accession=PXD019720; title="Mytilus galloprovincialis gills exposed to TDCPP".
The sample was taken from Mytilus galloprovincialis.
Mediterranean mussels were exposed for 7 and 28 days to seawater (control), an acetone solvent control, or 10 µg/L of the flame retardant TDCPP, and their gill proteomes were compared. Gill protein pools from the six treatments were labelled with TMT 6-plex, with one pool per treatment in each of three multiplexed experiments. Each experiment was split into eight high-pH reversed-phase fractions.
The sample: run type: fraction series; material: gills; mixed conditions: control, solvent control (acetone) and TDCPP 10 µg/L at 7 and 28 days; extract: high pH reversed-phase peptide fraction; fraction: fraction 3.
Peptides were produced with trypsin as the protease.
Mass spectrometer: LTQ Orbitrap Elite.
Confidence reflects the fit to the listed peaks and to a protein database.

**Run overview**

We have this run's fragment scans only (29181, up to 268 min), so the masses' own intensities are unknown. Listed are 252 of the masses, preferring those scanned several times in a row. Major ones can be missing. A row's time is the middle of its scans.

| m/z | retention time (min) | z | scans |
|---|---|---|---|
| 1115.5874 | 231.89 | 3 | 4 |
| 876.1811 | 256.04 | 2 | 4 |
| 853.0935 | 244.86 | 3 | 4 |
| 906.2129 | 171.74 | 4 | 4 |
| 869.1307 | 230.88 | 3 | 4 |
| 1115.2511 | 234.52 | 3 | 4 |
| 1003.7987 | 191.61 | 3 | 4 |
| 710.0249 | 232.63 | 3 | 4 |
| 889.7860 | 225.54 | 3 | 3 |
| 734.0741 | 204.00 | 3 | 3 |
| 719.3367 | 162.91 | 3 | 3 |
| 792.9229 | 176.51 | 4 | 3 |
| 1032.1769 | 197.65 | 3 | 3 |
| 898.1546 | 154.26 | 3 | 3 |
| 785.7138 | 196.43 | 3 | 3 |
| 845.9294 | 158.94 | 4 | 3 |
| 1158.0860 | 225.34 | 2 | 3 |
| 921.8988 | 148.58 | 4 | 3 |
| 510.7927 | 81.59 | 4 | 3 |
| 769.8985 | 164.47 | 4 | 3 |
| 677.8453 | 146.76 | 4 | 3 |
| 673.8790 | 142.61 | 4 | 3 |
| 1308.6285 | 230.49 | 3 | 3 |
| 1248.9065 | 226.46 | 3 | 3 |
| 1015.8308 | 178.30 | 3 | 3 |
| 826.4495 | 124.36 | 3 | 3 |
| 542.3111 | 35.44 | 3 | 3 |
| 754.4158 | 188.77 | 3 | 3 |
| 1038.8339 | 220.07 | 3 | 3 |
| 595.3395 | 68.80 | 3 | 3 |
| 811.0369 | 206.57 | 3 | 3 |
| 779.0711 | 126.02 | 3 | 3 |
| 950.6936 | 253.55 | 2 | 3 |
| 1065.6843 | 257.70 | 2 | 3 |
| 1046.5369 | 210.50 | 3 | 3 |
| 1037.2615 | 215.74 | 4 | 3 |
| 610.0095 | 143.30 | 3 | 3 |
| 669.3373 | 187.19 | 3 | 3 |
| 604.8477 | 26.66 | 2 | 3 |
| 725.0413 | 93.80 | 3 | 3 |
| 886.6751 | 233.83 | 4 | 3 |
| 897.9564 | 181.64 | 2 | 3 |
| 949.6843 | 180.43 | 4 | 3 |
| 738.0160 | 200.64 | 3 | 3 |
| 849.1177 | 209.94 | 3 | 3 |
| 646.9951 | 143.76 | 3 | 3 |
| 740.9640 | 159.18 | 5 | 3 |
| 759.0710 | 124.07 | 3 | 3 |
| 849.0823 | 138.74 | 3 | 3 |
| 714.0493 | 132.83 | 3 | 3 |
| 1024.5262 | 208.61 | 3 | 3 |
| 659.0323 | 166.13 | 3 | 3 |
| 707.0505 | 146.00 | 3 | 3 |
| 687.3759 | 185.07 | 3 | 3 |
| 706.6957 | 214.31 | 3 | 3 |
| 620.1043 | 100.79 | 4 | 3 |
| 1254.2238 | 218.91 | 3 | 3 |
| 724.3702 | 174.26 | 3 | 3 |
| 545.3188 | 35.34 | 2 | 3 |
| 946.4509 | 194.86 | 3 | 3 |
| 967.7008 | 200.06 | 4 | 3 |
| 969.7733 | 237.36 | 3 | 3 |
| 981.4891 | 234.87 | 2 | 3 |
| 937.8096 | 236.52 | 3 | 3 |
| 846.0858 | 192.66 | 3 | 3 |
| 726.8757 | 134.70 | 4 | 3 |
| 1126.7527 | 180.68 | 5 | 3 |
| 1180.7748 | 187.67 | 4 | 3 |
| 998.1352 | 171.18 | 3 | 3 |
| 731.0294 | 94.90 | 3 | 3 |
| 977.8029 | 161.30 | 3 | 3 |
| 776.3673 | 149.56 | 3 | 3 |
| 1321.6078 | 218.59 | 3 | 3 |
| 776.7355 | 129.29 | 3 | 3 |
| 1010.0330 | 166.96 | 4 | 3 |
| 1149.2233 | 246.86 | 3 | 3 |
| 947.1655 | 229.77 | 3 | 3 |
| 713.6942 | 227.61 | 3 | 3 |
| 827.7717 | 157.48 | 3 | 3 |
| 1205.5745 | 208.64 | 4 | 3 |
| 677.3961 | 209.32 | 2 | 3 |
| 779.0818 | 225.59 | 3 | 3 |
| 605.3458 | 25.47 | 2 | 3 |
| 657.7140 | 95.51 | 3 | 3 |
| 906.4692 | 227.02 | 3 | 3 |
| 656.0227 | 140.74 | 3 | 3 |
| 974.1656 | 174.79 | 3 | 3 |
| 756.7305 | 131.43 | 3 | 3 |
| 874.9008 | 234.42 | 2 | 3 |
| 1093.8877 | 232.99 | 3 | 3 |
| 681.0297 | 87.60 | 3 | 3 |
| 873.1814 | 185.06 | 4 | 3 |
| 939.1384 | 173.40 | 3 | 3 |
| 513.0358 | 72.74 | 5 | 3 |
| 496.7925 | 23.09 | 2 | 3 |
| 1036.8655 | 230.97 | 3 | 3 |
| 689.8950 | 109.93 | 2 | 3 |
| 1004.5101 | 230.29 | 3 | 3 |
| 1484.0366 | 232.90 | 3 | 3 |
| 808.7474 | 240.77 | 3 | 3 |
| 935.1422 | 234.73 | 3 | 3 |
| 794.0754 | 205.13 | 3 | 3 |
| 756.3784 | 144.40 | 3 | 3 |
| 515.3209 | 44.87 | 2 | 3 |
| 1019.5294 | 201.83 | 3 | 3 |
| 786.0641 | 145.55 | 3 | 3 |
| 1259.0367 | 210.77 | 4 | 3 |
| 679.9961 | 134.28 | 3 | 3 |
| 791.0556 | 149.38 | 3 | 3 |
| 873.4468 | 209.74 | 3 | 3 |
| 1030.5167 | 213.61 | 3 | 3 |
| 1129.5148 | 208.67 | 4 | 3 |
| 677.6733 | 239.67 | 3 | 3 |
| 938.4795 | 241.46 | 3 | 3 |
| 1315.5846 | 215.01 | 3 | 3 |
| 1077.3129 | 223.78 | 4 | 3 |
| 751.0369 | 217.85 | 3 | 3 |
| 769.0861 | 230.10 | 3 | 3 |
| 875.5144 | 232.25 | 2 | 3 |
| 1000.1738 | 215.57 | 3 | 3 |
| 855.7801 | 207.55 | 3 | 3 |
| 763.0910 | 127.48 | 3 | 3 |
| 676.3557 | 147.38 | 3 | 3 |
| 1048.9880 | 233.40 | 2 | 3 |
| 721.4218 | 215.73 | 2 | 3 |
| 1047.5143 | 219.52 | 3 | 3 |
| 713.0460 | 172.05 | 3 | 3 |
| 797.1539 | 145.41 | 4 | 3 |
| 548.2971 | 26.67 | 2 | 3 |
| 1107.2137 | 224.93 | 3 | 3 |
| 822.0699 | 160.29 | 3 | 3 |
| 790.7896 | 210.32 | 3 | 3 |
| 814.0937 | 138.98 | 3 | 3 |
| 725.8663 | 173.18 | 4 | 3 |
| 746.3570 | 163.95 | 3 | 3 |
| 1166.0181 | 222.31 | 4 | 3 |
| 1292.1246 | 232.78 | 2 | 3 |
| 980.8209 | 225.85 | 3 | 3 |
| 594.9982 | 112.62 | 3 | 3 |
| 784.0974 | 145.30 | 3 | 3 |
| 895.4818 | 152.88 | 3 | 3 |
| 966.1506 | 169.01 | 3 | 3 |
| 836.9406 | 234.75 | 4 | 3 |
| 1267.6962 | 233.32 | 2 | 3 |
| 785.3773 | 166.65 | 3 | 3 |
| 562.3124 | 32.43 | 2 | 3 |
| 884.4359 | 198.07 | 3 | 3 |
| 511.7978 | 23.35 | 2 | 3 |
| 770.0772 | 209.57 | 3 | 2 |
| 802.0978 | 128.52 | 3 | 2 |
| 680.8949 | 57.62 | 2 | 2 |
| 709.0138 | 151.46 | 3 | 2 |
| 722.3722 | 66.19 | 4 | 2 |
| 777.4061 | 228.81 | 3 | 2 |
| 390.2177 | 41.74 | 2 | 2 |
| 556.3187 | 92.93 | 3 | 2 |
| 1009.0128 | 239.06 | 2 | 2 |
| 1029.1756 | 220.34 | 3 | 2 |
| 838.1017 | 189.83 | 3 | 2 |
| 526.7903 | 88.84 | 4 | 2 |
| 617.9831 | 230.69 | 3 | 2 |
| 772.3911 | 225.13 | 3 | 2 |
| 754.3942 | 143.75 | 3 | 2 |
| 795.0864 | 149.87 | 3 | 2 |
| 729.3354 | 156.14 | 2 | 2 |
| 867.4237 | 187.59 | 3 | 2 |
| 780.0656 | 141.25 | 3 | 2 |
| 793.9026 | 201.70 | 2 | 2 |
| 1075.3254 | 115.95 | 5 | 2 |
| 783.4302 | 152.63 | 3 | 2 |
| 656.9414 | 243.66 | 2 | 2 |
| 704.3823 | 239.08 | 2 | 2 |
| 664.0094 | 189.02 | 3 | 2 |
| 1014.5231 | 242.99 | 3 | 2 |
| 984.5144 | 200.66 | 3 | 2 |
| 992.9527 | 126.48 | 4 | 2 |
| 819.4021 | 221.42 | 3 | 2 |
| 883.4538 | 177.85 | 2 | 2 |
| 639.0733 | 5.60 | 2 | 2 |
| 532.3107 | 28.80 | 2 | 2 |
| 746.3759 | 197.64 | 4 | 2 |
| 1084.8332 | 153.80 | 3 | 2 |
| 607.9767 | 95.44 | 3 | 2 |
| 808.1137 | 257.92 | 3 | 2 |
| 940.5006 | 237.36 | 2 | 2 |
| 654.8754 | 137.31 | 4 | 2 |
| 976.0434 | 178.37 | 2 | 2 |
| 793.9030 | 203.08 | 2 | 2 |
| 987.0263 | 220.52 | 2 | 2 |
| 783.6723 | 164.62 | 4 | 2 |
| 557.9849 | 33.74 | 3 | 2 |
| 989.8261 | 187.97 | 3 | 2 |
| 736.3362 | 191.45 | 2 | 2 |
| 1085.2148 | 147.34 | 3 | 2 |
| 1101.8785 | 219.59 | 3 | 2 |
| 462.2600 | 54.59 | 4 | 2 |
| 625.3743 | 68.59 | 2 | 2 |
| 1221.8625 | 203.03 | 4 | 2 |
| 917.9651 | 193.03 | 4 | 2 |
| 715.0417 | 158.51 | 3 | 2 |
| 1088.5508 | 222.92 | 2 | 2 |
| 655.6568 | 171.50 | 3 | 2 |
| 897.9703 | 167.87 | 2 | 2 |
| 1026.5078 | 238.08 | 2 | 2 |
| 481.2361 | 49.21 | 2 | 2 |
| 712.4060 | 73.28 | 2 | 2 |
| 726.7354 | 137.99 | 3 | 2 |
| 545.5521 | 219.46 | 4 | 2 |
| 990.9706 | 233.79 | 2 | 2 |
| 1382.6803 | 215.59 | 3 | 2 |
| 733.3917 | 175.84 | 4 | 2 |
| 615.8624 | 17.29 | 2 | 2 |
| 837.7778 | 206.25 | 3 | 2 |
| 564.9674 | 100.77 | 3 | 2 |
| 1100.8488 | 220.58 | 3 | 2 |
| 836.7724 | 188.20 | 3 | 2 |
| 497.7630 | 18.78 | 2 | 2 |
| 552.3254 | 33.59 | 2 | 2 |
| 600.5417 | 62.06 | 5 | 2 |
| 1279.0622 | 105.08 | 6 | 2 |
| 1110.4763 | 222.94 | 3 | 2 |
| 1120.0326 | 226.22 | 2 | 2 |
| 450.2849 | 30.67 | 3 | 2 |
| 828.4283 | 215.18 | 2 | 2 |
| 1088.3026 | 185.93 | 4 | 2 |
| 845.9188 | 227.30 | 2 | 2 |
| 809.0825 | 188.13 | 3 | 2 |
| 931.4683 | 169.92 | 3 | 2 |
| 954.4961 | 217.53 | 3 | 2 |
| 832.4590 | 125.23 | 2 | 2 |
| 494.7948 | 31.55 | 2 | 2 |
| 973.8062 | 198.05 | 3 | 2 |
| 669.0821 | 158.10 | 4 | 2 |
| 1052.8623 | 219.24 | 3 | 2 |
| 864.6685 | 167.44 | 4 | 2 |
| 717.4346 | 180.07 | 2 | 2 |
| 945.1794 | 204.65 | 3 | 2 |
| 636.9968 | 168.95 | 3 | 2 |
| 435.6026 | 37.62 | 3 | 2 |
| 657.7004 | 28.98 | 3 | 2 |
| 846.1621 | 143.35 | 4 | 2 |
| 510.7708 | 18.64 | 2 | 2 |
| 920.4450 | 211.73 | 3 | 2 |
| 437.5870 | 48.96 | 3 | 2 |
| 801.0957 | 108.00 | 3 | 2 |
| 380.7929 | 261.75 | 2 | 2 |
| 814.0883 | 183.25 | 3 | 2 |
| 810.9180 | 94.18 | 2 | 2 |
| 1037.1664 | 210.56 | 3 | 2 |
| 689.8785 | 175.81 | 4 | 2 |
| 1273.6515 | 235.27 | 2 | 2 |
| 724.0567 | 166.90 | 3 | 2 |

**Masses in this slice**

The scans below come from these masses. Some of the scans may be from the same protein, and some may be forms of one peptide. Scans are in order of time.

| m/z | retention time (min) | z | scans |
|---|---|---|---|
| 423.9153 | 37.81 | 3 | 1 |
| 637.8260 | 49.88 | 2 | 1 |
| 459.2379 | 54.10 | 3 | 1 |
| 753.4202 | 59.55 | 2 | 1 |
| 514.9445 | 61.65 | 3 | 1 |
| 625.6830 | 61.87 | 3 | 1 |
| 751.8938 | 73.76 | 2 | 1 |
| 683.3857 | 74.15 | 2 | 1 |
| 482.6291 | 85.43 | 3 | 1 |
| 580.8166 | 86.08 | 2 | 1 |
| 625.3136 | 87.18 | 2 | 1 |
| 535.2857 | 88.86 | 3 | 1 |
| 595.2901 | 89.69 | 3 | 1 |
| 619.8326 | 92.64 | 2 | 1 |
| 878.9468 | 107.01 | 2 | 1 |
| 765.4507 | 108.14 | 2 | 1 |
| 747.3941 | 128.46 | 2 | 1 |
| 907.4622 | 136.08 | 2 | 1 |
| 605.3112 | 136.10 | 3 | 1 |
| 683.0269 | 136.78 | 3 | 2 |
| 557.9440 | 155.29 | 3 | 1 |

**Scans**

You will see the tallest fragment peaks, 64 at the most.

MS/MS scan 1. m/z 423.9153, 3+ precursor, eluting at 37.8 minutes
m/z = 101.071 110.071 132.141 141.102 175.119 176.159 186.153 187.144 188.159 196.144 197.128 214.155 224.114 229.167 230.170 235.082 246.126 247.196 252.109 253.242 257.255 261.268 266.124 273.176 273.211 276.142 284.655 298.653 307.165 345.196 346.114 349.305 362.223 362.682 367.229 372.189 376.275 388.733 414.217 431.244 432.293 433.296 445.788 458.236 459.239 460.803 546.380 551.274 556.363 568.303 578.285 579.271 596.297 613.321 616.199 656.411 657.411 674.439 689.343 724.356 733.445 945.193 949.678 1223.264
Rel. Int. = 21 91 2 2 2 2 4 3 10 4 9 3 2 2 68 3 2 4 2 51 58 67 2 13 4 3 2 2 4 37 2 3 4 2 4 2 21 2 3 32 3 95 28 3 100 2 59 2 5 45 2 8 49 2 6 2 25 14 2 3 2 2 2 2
Peak assignments:
ion	m/z
y1	376.275
y2	433.296
y3	546.380
y4	674.439
b1	345.196
b2	459.239
b3	596.297
b3 2+	298.653
b4	724.356
b4 2+	362.682
y4-NH3	657.411
b3-H2O	578.285
b3-NH3	579.271
a2	431.244
a3	568.303
int. NH-CO	224.114
int. NH	252.109
int. HQ	266.124
imm(Q)	101.071
imm(H)	110.071
tag ion	230.170
Likeliest peptide: (tmt)-DNHQLGK(tmt)
How sure: very high, 99%
Source protein: Endoplasmic reticulum chaperone BIP (MGAL_10B043700, A0A8B6DZ82)

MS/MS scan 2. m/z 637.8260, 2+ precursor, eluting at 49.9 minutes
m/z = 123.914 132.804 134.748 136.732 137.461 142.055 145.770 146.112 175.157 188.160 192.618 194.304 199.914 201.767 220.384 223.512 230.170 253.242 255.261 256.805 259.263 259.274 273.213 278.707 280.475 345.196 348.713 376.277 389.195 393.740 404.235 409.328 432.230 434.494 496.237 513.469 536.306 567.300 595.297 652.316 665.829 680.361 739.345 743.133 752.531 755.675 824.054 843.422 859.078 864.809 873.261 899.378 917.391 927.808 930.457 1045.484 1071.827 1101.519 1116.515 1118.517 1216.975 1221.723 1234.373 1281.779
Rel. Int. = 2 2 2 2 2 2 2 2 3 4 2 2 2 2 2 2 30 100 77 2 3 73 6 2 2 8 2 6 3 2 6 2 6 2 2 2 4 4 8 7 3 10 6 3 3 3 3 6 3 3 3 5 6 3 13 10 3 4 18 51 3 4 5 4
Peak assignments:
ion	m/z
y1	376.277
y2	536.306
y4	680.361
y5	843.422
y6	930.457
b1	345.196
b2	432.230
b3	595.297
b4	652.316
b5	739.345
b6	899.378
a2	404.235
a3	567.300
tag ion	230.170
Likeliest peptide: (tmt)-DSYGSC(cam)K(tmt)
How sure: very high, 99%
Source protein: Phospholipase A2 (MGAL_10B045929, A0A8B6EZL4)

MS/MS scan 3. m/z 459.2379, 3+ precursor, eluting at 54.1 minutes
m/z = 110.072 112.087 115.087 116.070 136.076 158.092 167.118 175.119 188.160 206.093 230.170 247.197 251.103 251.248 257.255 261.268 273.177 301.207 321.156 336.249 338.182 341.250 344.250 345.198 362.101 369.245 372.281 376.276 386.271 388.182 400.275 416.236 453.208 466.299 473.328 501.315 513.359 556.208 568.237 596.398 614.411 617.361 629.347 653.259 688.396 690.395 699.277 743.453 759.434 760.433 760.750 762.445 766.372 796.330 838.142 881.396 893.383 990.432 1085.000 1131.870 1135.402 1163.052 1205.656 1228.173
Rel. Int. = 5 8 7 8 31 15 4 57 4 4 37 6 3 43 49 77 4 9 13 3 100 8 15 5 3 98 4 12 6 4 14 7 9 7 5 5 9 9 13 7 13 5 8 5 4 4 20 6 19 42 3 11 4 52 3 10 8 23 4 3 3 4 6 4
Peak assignments:
ion	m/z
y1	175.119
y2	338.182
y3	453.208
y4	568.237
y5	699.277
y6	796.330
y7	893.383
y8	990.432
b1	386.271
y1-NH3	158.092
y2-NH3	321.156
b2-NH3	466.299
int. MDD	362.101
int. PPMDD	556.208
int. PPPMDD	653.259
imm(R-NH3)	112.087
imm(Y)	136.076
tag ion	230.170
Likeliest peptide: (tmt)-RPPPMDDYR
How sure: very high, 99%
Source protein: RNA-binding protein 4 (MGAL_10B084481, A0A8B6FIE8)

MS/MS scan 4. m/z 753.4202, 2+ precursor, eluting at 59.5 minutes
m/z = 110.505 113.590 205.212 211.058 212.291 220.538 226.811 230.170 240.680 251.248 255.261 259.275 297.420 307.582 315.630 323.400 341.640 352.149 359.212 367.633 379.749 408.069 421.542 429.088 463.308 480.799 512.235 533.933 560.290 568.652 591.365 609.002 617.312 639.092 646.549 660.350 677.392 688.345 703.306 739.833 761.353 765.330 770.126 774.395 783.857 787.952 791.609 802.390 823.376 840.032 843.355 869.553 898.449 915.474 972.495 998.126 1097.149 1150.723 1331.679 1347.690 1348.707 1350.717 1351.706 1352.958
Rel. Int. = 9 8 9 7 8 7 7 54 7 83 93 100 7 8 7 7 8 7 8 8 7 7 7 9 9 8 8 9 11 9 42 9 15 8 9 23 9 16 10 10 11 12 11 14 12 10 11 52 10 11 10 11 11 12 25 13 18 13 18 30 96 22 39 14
Peak assignments:
ion	m/z
y2	463.308
y4	591.365
b1	359.212
b3	560.290
b4	617.312
b5	688.345
b6	802.390
b7	915.474
b8	972.495
b7-NH3	898.449
a5	660.350
a6	774.395
tag ion	230.170
Likeliest peptide: (tmt)-ENSGANIGASK(tmt)
How sure: very high, 99%
Source protein: Sperm microtubule inner protein 1 C-terminal domain-containing protein (MGAL_10B024071, A0A8B6G6D6)

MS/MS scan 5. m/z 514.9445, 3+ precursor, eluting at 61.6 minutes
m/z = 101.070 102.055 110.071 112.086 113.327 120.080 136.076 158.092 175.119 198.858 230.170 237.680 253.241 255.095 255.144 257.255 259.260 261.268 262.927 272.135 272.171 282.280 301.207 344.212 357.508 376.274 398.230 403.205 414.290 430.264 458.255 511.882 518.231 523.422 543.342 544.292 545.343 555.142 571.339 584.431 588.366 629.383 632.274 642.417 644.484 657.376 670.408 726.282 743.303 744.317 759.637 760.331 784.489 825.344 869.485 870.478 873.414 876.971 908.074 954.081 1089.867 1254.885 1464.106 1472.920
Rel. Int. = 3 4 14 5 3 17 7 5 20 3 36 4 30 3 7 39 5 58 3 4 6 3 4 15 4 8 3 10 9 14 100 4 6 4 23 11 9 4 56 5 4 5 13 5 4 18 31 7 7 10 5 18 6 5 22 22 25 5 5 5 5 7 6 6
Peak assignments:
ion	m/z
y1	175.119
y3	403.205
y4	518.231
y5	632.274
y6	760.331
y7	873.414
b1	344.212
b2	458.255
b3	571.339
b4	670.408
y1-NH3	158.092
y2-NH3	272.135
y6-NH3	743.303
a2	430.264
a3	543.342
a4	642.417
imm(Q)	101.070
imm(R-NH3)	112.086
tag ion	230.170
Likeliest peptide: (tmt)-NNIVIQNDNNR
How sure: very high, 99%
Source protein: Endoplasmic reticulum chaperone BIP (MGAL_10B043700, A0A8B6DZ82)

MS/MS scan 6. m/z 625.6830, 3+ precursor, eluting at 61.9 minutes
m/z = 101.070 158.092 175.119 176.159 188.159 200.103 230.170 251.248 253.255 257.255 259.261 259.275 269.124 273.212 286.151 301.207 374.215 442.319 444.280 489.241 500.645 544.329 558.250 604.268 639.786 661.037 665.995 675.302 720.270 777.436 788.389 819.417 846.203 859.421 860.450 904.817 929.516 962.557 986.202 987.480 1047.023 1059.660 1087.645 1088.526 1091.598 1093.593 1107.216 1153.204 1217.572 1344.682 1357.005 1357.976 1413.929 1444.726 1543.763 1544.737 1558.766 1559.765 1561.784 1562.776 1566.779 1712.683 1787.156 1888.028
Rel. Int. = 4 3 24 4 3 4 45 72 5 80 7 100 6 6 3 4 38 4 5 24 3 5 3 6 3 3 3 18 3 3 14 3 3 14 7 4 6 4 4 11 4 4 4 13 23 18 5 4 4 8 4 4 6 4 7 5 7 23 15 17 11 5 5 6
Peak assignments:
ion	m/z
y1	175.119
y3	374.215
y4	489.241
y5	604.268
y6	675.302
y7	788.389
y8	859.421
y9	987.480
y10	1088.526
y11	1217.572
b1	301.207
b6	1087.645
b6 2+	544.329
y1-NH3	158.092
y2-NH3	286.151
a1	273.212
a6	1059.660
imm(Q)	101.070
tag ion	230.170
Likeliest peptide: (tmt)-AK(tmt)ETQAIADDAQR
How sure: very high, 99%
Source protein: Dynein heavy chain, axonemal (MGAL_10B021049, A0A8B6GFB5)

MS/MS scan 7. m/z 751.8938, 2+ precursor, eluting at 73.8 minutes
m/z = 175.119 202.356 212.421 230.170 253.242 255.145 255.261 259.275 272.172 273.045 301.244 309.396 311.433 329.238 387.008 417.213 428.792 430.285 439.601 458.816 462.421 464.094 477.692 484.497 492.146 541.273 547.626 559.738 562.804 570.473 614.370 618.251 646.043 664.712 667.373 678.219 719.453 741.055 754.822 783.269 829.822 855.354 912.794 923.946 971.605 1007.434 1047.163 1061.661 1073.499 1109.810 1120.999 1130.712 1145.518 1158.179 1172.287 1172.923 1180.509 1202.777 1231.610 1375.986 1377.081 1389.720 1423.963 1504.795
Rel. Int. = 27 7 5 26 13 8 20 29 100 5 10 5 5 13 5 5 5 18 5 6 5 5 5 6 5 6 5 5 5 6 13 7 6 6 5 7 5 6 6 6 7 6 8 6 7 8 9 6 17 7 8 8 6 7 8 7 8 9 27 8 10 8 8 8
Peak assignments:
ion	m/z
y1	175.119
y2	272.172
y10	1073.499
b1	329.238
b2	430.285
b4	614.370
b10	1231.610
y2-NH3	255.145
a1	301.244
int. PGAYND	618.251
tag ion	230.170
Likeliest peptide: (tmt)-VTPSPGAYNDPR
How sure: moderate, 80%
Source protein: Sperm-tail PG-rich repeat-containing protein 2 (MGAL_10B022524, A0A8B6CR00), if the peptide is right

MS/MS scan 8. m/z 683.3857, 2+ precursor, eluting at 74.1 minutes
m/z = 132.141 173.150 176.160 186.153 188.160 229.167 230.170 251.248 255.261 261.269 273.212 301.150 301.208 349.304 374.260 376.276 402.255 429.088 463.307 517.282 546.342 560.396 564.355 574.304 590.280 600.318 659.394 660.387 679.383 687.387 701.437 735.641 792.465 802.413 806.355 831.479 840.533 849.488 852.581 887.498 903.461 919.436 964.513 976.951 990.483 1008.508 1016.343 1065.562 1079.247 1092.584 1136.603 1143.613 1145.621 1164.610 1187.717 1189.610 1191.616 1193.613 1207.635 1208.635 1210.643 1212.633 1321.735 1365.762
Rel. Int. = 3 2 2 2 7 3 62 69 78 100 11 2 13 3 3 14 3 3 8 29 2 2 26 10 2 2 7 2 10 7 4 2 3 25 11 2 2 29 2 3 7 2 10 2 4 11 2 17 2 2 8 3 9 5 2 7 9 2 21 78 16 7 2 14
Peak assignments:
ion	m/z
y1	376.276
y2	463.307
y3	564.355
y4	679.383
y5	792.465
y6	849.488
y7	964.513
y8	1065.562
b1	301.208
b2	402.255
b3	517.282
b4	574.304
b5	687.387
b6	802.413
b7	903.461
y3-H2O	546.342
y6-H2O	831.479
a1	273.212
a2	374.260
a5	659.394
precursor	1365.762
tag ion	230.170
Likeliest peptide: (tmt)-ATDGLDTSK(tmt)
How sure: very high, 99%
Source protein: WD repeat-containing protein 63 (MGAL_10B057139, A0A8B6FPZ4)

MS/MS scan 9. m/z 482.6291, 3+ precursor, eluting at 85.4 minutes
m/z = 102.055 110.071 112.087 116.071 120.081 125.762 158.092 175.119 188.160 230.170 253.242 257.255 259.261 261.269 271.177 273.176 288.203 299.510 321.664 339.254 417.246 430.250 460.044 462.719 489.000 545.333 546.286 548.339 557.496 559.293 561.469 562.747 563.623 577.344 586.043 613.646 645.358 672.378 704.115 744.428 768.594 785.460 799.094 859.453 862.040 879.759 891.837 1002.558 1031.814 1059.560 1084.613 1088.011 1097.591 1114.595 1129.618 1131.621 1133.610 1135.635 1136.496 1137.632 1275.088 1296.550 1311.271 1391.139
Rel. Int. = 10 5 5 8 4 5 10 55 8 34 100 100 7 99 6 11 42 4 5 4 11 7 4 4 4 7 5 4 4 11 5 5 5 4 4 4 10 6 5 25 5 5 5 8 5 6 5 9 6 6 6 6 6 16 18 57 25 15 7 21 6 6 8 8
Peak assignments:
ion	m/z
y1	175.119
y2	288.203
y3	417.246
y4	546.286
y5	645.358
y6	744.428
y7	859.453
y1-NH3	158.092
y2-NH3	271.177
imm(E)	102.055
imm(R-NH3)	112.087
tag ion	230.170
Likeliest peptide: (tmt)-K(tmt)DVVEEIR
How sure: very high, 99%
Source protein: Calmodulin (MGAL_10B047774, A0A8B6HRY0)

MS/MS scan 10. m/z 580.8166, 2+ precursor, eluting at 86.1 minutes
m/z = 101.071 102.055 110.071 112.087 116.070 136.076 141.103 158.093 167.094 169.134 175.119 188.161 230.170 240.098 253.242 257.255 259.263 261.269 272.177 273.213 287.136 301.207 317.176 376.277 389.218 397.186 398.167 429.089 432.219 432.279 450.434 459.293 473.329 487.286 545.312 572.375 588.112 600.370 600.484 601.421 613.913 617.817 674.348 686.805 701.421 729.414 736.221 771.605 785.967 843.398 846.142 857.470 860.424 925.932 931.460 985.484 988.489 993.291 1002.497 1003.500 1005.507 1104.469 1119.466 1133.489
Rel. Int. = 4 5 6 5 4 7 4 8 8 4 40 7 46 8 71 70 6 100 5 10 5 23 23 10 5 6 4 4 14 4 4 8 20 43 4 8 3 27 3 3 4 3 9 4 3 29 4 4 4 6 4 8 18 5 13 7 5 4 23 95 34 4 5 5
Peak assignments:
ion	m/z
y1	175.119
y3	432.219
y5	674.348
y6	860.424
b1	301.207
b2	487.286
b3	600.370
b4	729.414
b5	857.470
y1-NH3	158.093
y2-NH3	287.136
y6-NH3	843.398
a1	273.213
a2	459.293
a3	572.375
a4	701.421
imm(Q)	101.071
imm(E)	102.055
imm(R-NH3)	112.087
tag ion	230.170
Likeliest peptide: (tmt)-AWIEQER
How sure: very high, 99%
Source protein: Uncharacterized protein (MGAL_10B075733, A0A8B6D3W7)

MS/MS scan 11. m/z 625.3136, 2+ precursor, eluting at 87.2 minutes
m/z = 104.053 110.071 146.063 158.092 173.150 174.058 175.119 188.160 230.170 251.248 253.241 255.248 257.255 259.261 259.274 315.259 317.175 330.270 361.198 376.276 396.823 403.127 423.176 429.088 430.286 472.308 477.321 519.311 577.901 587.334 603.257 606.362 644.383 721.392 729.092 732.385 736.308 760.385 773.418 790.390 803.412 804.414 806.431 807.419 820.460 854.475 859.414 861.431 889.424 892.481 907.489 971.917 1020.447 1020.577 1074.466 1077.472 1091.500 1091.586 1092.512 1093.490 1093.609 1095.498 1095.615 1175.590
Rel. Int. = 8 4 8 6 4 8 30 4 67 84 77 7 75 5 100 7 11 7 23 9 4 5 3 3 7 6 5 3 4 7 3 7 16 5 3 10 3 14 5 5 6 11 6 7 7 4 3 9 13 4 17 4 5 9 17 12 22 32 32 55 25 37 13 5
Peak assignments:
ion	m/z
y1	175.119
y2	361.198
b1	174.058
b3	403.127
b4	760.385
b5	889.424
y1-NH3	158.092
a1	146.063
a5	861.431
imm(M)	104.053
tag ion	230.170
Likeliest peptide: (ac)-MDNK(tmt)EWR
How sure: high, 90%
Source protein: Uncharacterized protein (MGAL_10B055727, A0A8B6DMB9)

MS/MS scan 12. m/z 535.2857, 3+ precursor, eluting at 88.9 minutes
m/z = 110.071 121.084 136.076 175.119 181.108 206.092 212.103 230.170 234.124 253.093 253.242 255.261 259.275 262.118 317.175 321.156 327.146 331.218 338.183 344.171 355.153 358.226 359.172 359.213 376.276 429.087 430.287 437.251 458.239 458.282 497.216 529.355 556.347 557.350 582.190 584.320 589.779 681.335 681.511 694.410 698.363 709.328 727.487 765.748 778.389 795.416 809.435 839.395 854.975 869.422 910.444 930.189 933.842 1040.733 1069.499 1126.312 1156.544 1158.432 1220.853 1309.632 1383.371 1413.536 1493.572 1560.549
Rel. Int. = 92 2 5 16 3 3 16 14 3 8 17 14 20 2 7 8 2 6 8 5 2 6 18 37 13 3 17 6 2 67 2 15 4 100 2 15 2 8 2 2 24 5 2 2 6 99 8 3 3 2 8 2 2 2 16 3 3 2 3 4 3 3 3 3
Peak assignments:
ion	m/z
y1	175.119
y2	338.183
y3	437.251
y4	584.320
y5	698.363
y6	795.416
y7	910.444
b1	359.213
b2	458.282
b3	557.350
b4	694.410
b5	809.435
y2-NH3	321.156
y5-NH3	681.335
y6-NH3	778.389
a1	331.218
a2	430.287
a3	529.355
int. PN	212.103
int. NF-CO	234.124
int. HD	253.093
int. NF	262.118
int. PNF	359.172
int. PNFV	458.239
imm(H)	110.071
imm(Y)	136.076
tag ion	230.170
Likeliest peptide: (tmt)-EVVHDPNFVYR
How sure: very high, 99%
Source protein: Uncharacterized protein (MGAL_10B055846, A0A8B6FNK9)

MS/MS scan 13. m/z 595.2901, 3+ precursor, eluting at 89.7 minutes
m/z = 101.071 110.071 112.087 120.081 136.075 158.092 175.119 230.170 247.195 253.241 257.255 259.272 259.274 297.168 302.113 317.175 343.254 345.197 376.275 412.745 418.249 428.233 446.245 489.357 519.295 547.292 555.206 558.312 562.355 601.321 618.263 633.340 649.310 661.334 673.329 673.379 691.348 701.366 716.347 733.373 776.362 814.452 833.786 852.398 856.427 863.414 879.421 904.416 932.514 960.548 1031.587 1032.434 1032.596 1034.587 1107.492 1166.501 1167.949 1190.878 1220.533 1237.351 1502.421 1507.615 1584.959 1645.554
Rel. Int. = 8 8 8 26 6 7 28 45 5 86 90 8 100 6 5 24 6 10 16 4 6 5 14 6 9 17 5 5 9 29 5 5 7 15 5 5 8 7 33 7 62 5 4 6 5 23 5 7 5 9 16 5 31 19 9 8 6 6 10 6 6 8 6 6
Peak assignments:
ion	m/z
y1	175.119
y5	733.373
b1	345.197
b2	446.245
b3	547.292
b4	661.334
b5	776.362
b6	904.416
y1-NH3	158.092
y4-NH3	601.321
y5-NH3	716.347
y6-NH3	863.414
y9-NH3	1220.533
b2-H2O	428.233
a2	418.249
a3	519.295
a4	633.340
imm(Q)	101.071
imm(R-NH3)	112.087
imm(F)	120.081
tag ion	230.170
Likeliest peptide: (tmt)-DTTNDQFDWTRR
How sure: very high, 99%
Source protein: Uncharacterized protein (MGAL_10B013252, A0A8B6GPB5)

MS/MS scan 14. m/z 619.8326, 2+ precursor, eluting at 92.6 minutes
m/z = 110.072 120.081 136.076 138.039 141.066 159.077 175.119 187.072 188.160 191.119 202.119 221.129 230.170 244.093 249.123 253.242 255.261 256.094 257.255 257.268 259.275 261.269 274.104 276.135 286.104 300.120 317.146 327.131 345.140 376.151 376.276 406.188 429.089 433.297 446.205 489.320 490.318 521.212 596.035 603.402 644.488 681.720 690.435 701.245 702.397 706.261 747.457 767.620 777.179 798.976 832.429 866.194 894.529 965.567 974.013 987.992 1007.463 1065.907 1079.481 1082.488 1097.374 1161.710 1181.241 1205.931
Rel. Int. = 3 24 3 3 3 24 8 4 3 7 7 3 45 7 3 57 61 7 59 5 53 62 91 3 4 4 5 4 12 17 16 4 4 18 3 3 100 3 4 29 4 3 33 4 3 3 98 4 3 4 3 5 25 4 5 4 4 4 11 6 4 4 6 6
Peak assignments:
ion	m/z
y1	376.276
y2	433.297
y3	490.318
y4	603.402
y5	690.435
y6	747.457
y7	894.529
y8	965.567
b2	159.077
b3	274.104
b4	345.140
b2-H2O	141.066
b3-H2O	256.094
b4-H2O	327.131
a4	317.146
int. DA	187.072
int. GDA	244.093
int. AFG	276.135
imm(F)	120.081
tag ion	230.170
Likeliest peptide: TGDAFGSLGGK(tmt)
How sure: very high, 99%
Source protein: Uncharacterized protein (MGAL_10B003980, A0A8B6EQN5)

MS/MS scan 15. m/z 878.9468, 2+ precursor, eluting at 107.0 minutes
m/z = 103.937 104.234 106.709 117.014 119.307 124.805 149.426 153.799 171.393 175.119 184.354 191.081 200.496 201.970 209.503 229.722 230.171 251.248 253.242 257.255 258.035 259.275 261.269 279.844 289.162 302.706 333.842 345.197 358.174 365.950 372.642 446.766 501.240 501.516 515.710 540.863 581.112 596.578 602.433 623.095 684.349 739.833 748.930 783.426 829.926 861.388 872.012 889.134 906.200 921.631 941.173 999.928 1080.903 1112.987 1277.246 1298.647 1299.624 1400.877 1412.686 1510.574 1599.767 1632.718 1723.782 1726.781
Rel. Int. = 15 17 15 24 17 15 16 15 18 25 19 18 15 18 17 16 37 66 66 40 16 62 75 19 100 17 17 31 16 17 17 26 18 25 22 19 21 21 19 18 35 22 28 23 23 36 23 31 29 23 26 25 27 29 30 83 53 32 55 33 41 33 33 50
Peak assignments:
ion	m/z
y1	175.119
y2	289.162
y4	501.240
y7	861.388
y11	1298.647
y12	1412.686
b1	345.197
b4	684.349
b5	783.426
tag ion	230.171
Likeliest peptide: (tmt)-DNPQVISLC(cam)PDNR
How sure: very high, 99%
Source protein: Dynein heavy chain, axonemal (MGAL_10B021049, A0A8B6GFB5)

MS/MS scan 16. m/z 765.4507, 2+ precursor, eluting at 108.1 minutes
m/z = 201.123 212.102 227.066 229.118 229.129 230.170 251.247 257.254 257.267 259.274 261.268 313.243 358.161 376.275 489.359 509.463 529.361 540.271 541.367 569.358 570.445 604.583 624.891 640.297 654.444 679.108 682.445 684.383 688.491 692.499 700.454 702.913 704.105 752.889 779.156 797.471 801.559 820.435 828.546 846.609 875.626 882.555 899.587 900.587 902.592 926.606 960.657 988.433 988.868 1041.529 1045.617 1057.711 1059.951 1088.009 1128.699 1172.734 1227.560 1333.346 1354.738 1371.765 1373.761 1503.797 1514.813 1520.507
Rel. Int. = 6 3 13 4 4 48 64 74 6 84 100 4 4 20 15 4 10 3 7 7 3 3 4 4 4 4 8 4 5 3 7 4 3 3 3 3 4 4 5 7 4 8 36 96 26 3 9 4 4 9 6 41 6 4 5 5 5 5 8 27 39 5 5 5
Peak assignments:
ion	m/z
y1	376.275
y2	489.359
y3	846.609
y4	960.657
y5	1057.711
y5 2+	529.361
y6	1172.734
b3	358.161
b7	1041.529
b2-H2O	227.066
tag ion	230.170
Likeliest peptide: (ac)-SDIDPNK(tmt)LK(tmt)
How sure: high, 90%
Source protein: Heterogeneous nuclear ribonucleoprotein U-like protein 1 (MGAL_10B089237, A0A8B6GMB0)

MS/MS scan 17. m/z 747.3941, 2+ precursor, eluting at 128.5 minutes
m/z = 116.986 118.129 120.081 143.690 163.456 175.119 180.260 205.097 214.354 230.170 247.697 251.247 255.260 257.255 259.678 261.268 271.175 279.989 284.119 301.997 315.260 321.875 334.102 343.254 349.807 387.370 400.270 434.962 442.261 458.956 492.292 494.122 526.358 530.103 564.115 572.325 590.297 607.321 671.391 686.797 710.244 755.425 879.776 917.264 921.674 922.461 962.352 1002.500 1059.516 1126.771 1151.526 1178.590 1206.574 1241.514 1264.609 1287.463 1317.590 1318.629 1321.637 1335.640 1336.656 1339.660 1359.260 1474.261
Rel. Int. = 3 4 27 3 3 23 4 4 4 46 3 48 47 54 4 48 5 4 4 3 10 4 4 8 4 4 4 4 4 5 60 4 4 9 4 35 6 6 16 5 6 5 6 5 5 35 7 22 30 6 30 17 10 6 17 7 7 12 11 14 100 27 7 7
Peak assignments:
ion	m/z
y1	175.119
y4	492.292
y5	607.321
y8	922.461
y10	1151.526
b1	343.254
b3	572.325
b4	671.391
b7	1002.500
b8	1059.516
b9	1206.574
y2-NH3	271.175
y5-NH3	590.297
a1	315.260
a9	1178.590
imm(F)	120.081
tag ion	230.170
Likeliest peptide: (tmt)-LNDVSEDGFIR
How sure: very high, 99%
Source protein: Calmodulin (MGAL_10B047774, A0A8B6HRY0)

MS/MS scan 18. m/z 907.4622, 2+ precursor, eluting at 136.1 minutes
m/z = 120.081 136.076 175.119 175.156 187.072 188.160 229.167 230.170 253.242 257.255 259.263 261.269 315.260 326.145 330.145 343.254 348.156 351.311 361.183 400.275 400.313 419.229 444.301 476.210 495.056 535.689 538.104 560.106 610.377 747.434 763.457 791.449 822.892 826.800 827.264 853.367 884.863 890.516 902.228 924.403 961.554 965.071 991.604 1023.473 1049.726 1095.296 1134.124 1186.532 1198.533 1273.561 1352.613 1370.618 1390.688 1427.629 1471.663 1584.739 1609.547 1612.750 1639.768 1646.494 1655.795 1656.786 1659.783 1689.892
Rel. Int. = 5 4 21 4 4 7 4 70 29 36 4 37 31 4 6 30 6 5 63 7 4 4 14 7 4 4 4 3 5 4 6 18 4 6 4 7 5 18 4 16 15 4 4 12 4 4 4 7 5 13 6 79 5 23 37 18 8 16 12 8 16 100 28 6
Peak assignments:
ion	m/z
y1	175.119
y3	361.183
y4	476.210
y7	853.367
y8	924.403
y9	1023.473
y10	1186.532
y11	1273.561
y12	1370.618
y13	1471.663
b1	343.254
b2	444.301
b5	791.449
b6	890.516
b7	961.554
y12-H2O	1352.613
b4-H2O	610.377
a1	315.260
a5	763.457
int. GE	187.072
int. PSY-H2O	330.145
int. PSY	348.156
int. VAFT	419.229
imm(F)	120.081
imm(Y)	136.076
tag ion	230.170
Likeliest peptide: (tmt)-ITPSYVAFTEDGER
How sure: very high, 98%
Source protein: Endoplasmic reticulum chaperone BIP (MGAL_10B043700, A0A8B6DZ82)

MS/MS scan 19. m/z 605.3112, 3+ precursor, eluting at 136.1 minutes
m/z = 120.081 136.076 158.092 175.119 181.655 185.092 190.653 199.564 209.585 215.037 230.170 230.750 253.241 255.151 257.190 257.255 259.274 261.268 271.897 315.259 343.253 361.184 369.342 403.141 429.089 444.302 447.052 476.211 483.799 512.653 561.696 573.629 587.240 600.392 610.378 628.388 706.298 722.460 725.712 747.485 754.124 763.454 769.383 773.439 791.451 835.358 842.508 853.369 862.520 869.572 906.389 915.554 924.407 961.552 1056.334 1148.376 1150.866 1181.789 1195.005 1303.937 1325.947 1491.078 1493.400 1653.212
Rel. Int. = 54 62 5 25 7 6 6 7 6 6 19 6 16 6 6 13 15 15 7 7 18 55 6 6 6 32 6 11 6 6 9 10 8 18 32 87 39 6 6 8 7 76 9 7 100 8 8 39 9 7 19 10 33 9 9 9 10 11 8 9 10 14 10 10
The same neutral mass as scan 18, at another charge and at about the same time. Shared peaks include scan 18's b2, b5, b7, y1, y3, y4, y7 and y8.
Peak assignments:
ion	m/z
y1	175.119
y3	361.184
y4	476.211
y6	706.298
y7	853.369
y8	924.407
b1	343.253
b2	444.302
b4	628.388
b5	791.451
b7	961.552
y1-NH3	158.092
y5-H2O	587.240
y7-H2O	835.358
y8-H2O	906.389
b4-H2O	610.378
b5-H2O	773.439
a1	315.259
a4	600.392
a5	763.454
int. PS	185.092
imm(F)	120.081
imm(Y)	136.076
tag ion	230.170
Likeliest peptide: (tmt)-ITPSYVAFTEDGER
How sure: very high, 98%
Source protein: Endoplasmic reticulum chaperone BIP (MGAL_10B043700, A0A8B6DZ82)

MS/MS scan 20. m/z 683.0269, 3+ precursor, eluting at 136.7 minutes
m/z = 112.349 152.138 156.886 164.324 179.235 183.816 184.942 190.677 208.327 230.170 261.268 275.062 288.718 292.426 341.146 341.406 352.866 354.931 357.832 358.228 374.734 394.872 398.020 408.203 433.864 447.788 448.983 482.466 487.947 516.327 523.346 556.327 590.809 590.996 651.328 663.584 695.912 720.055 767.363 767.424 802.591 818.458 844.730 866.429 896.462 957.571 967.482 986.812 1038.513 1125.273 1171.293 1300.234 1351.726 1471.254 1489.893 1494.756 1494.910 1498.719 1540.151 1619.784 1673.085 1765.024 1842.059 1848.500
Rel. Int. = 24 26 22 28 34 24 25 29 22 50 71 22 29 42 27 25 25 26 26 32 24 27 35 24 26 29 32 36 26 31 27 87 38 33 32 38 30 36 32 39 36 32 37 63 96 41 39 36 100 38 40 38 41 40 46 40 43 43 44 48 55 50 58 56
Peak assignments:
ion	m/z
y6	767.363
y7	866.429
y8	967.482
y9	1038.513
b1	358.228
b3	556.327
b5	767.424
b6	896.462
tag ion	230.170
Likeliest peptide: (tmt)-QPTPNELATVSNYVER
How sure: very high, 99%
Source protein: WD repeat-containing protein 63 (MGAL_10B057139, A0A8B6FPZ4)

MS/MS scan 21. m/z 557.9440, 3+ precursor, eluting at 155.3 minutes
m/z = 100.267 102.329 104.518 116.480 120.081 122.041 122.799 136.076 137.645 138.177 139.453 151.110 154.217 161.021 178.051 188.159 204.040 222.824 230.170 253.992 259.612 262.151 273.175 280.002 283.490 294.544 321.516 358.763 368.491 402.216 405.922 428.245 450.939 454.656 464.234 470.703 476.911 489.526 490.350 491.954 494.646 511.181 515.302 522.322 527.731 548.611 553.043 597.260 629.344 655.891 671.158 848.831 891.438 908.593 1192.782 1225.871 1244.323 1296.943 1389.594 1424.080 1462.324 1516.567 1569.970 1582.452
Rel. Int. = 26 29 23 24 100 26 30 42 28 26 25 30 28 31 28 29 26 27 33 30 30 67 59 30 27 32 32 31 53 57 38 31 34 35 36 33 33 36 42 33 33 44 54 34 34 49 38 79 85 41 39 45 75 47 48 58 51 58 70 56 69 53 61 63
Peak assignments:
ion	m/z
y2	262.151
y5	597.260
b2	402.216
b3	515.302
b4	629.344
b6	891.438
imm(F)	120.081
imm(Y)	136.076
tag ion	230.170
Likeliest peptide: (tmt)-N(deam)GINFDALYGDSR
How sure: very high, 98%
Source protein: C1q domain-containing protein (MGAL_10B055842, A0A8B6D3X0)

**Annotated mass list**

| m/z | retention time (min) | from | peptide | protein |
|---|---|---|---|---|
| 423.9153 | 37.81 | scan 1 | (tmt)-DNHQLGK(tmt) | Endoplasmic reticulum chaperone BIP (A0A8B6DZ82) |
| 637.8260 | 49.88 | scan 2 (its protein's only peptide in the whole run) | (tmt)-DSYGSC(cam)K(tmt) | Phospholipase A2 (A0A8B6EZL4) (rests on one peptide) |
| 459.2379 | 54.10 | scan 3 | (tmt)-RPPPMDDYR | RNA-binding protein 4 (A0A8B6FIE8) |
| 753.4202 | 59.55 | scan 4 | (tmt)-ENSGANIGASK(tmt) | Sperm microtubule inner protein 1 C-terminal domain-containing protein (A0A8B6G6D6) |
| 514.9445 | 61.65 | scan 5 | (tmt)-NNIVIQNDNNR | Endoplasmic reticulum chaperone BIP (A0A8B6DZ82) |
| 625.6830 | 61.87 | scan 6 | (tmt)-AK(tmt)ETQAIADDAQR | Dynein heavy chain, axonemal (A0A8B6GFB5) |
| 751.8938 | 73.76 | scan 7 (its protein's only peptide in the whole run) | (tmt)-VTPSPGAYNDPR (uncertain) | Sperm-tail PG-rich repeat-containing protein 2 (A0A8B6CR00), if the peptide is right (rests on one peptide) |
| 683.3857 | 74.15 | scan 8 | (tmt)-ATDGLDTSK(tmt) | WD repeat-containing protein 63 (A0A8B6FPZ4) |
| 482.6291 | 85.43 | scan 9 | (tmt)-K(tmt)DVVEEIR | Calmodulin (A0A8B6HRY0) |
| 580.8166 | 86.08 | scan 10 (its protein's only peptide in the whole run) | (tmt)-AWIEQER | Uncharacterized protein (A0A8B6D3W7) (rests on one peptide) |
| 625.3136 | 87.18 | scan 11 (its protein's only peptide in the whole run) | (ac)-MDNK(tmt)EWR | Uncharacterized protein (A0A8B6DMB9) (rests on one peptide) |
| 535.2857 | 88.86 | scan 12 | (tmt)-EVVHDPNFVYR | Uncharacterized protein (A0A8B6FNK9) |
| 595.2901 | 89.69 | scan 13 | (tmt)-DTTNDQFDWTRR | Uncharacterized protein (A0A8B6GPB5) |
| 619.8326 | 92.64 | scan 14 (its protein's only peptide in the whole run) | TGDAFGSLGGK(tmt) | Uncharacterized protein (A0A8B6EQN5) (rests on one peptide) |
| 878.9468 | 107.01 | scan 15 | (tmt)-DNPQVISLC(cam)PDNR | Dynein heavy chain, axonemal (A0A8B6GFB5) |
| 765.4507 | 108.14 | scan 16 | (ac)-SDIDPNK(tmt)LK(tmt) | Heterogeneous nuclear ribonucleoprotein U-like protein 1 (A0A8B6GMB0) |
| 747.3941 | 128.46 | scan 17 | (tmt)-LNDVSEDGFIR | Calmodulin (A0A8B6HRY0) |
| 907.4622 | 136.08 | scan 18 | (tmt)-ITPSYVAFTEDGER | Endoplasmic reticulum chaperone BIP (A0A8B6DZ82) |
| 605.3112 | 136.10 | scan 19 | (tmt)-ITPSYVAFTEDGER | Endoplasmic reticulum chaperone BIP (A0A8B6DZ82) |
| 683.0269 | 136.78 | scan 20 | (tmt)-QPTPNELATVSNYVER | WD repeat-containing protein 63 (A0A8B6FPZ4) |
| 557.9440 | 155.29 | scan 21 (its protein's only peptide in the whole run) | (tmt)-N(deam)GINFDALYGDSR | C1q domain-containing protein (A0A8B6D3X0) (rests on one peptide) |

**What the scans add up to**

- Scans 1, 5, 18 and 19: 3 peptides of Endoplasmic reticulum chaperone BIP (MGAL_10B043700, A0A8B6DZ82). These scans cover residues 112-125, 525-531 and 572-582 of its 712 residues.
- Scans 6 and 15: 2 peptides of Dynein heavy chain, axonemal (MGAL_10B021049, A0A8B6GFB5). These scans cover residues 1228-1240 and 2851-2863 of its 3088 residues.
- Scans 8 and 20: 2 peptides of WD repeat-containing protein 63 (MGAL_10B057139, A0A8B6FPZ4). These scans cover residues 671-679 and 873-888 of its 966 residues.
- Scans 9 and 17: 2 peptides of Calmodulin (MGAL_10B047774, A0A8B6HRY0). These scans cover residues 10-20 and 112-119 of its 160 residues.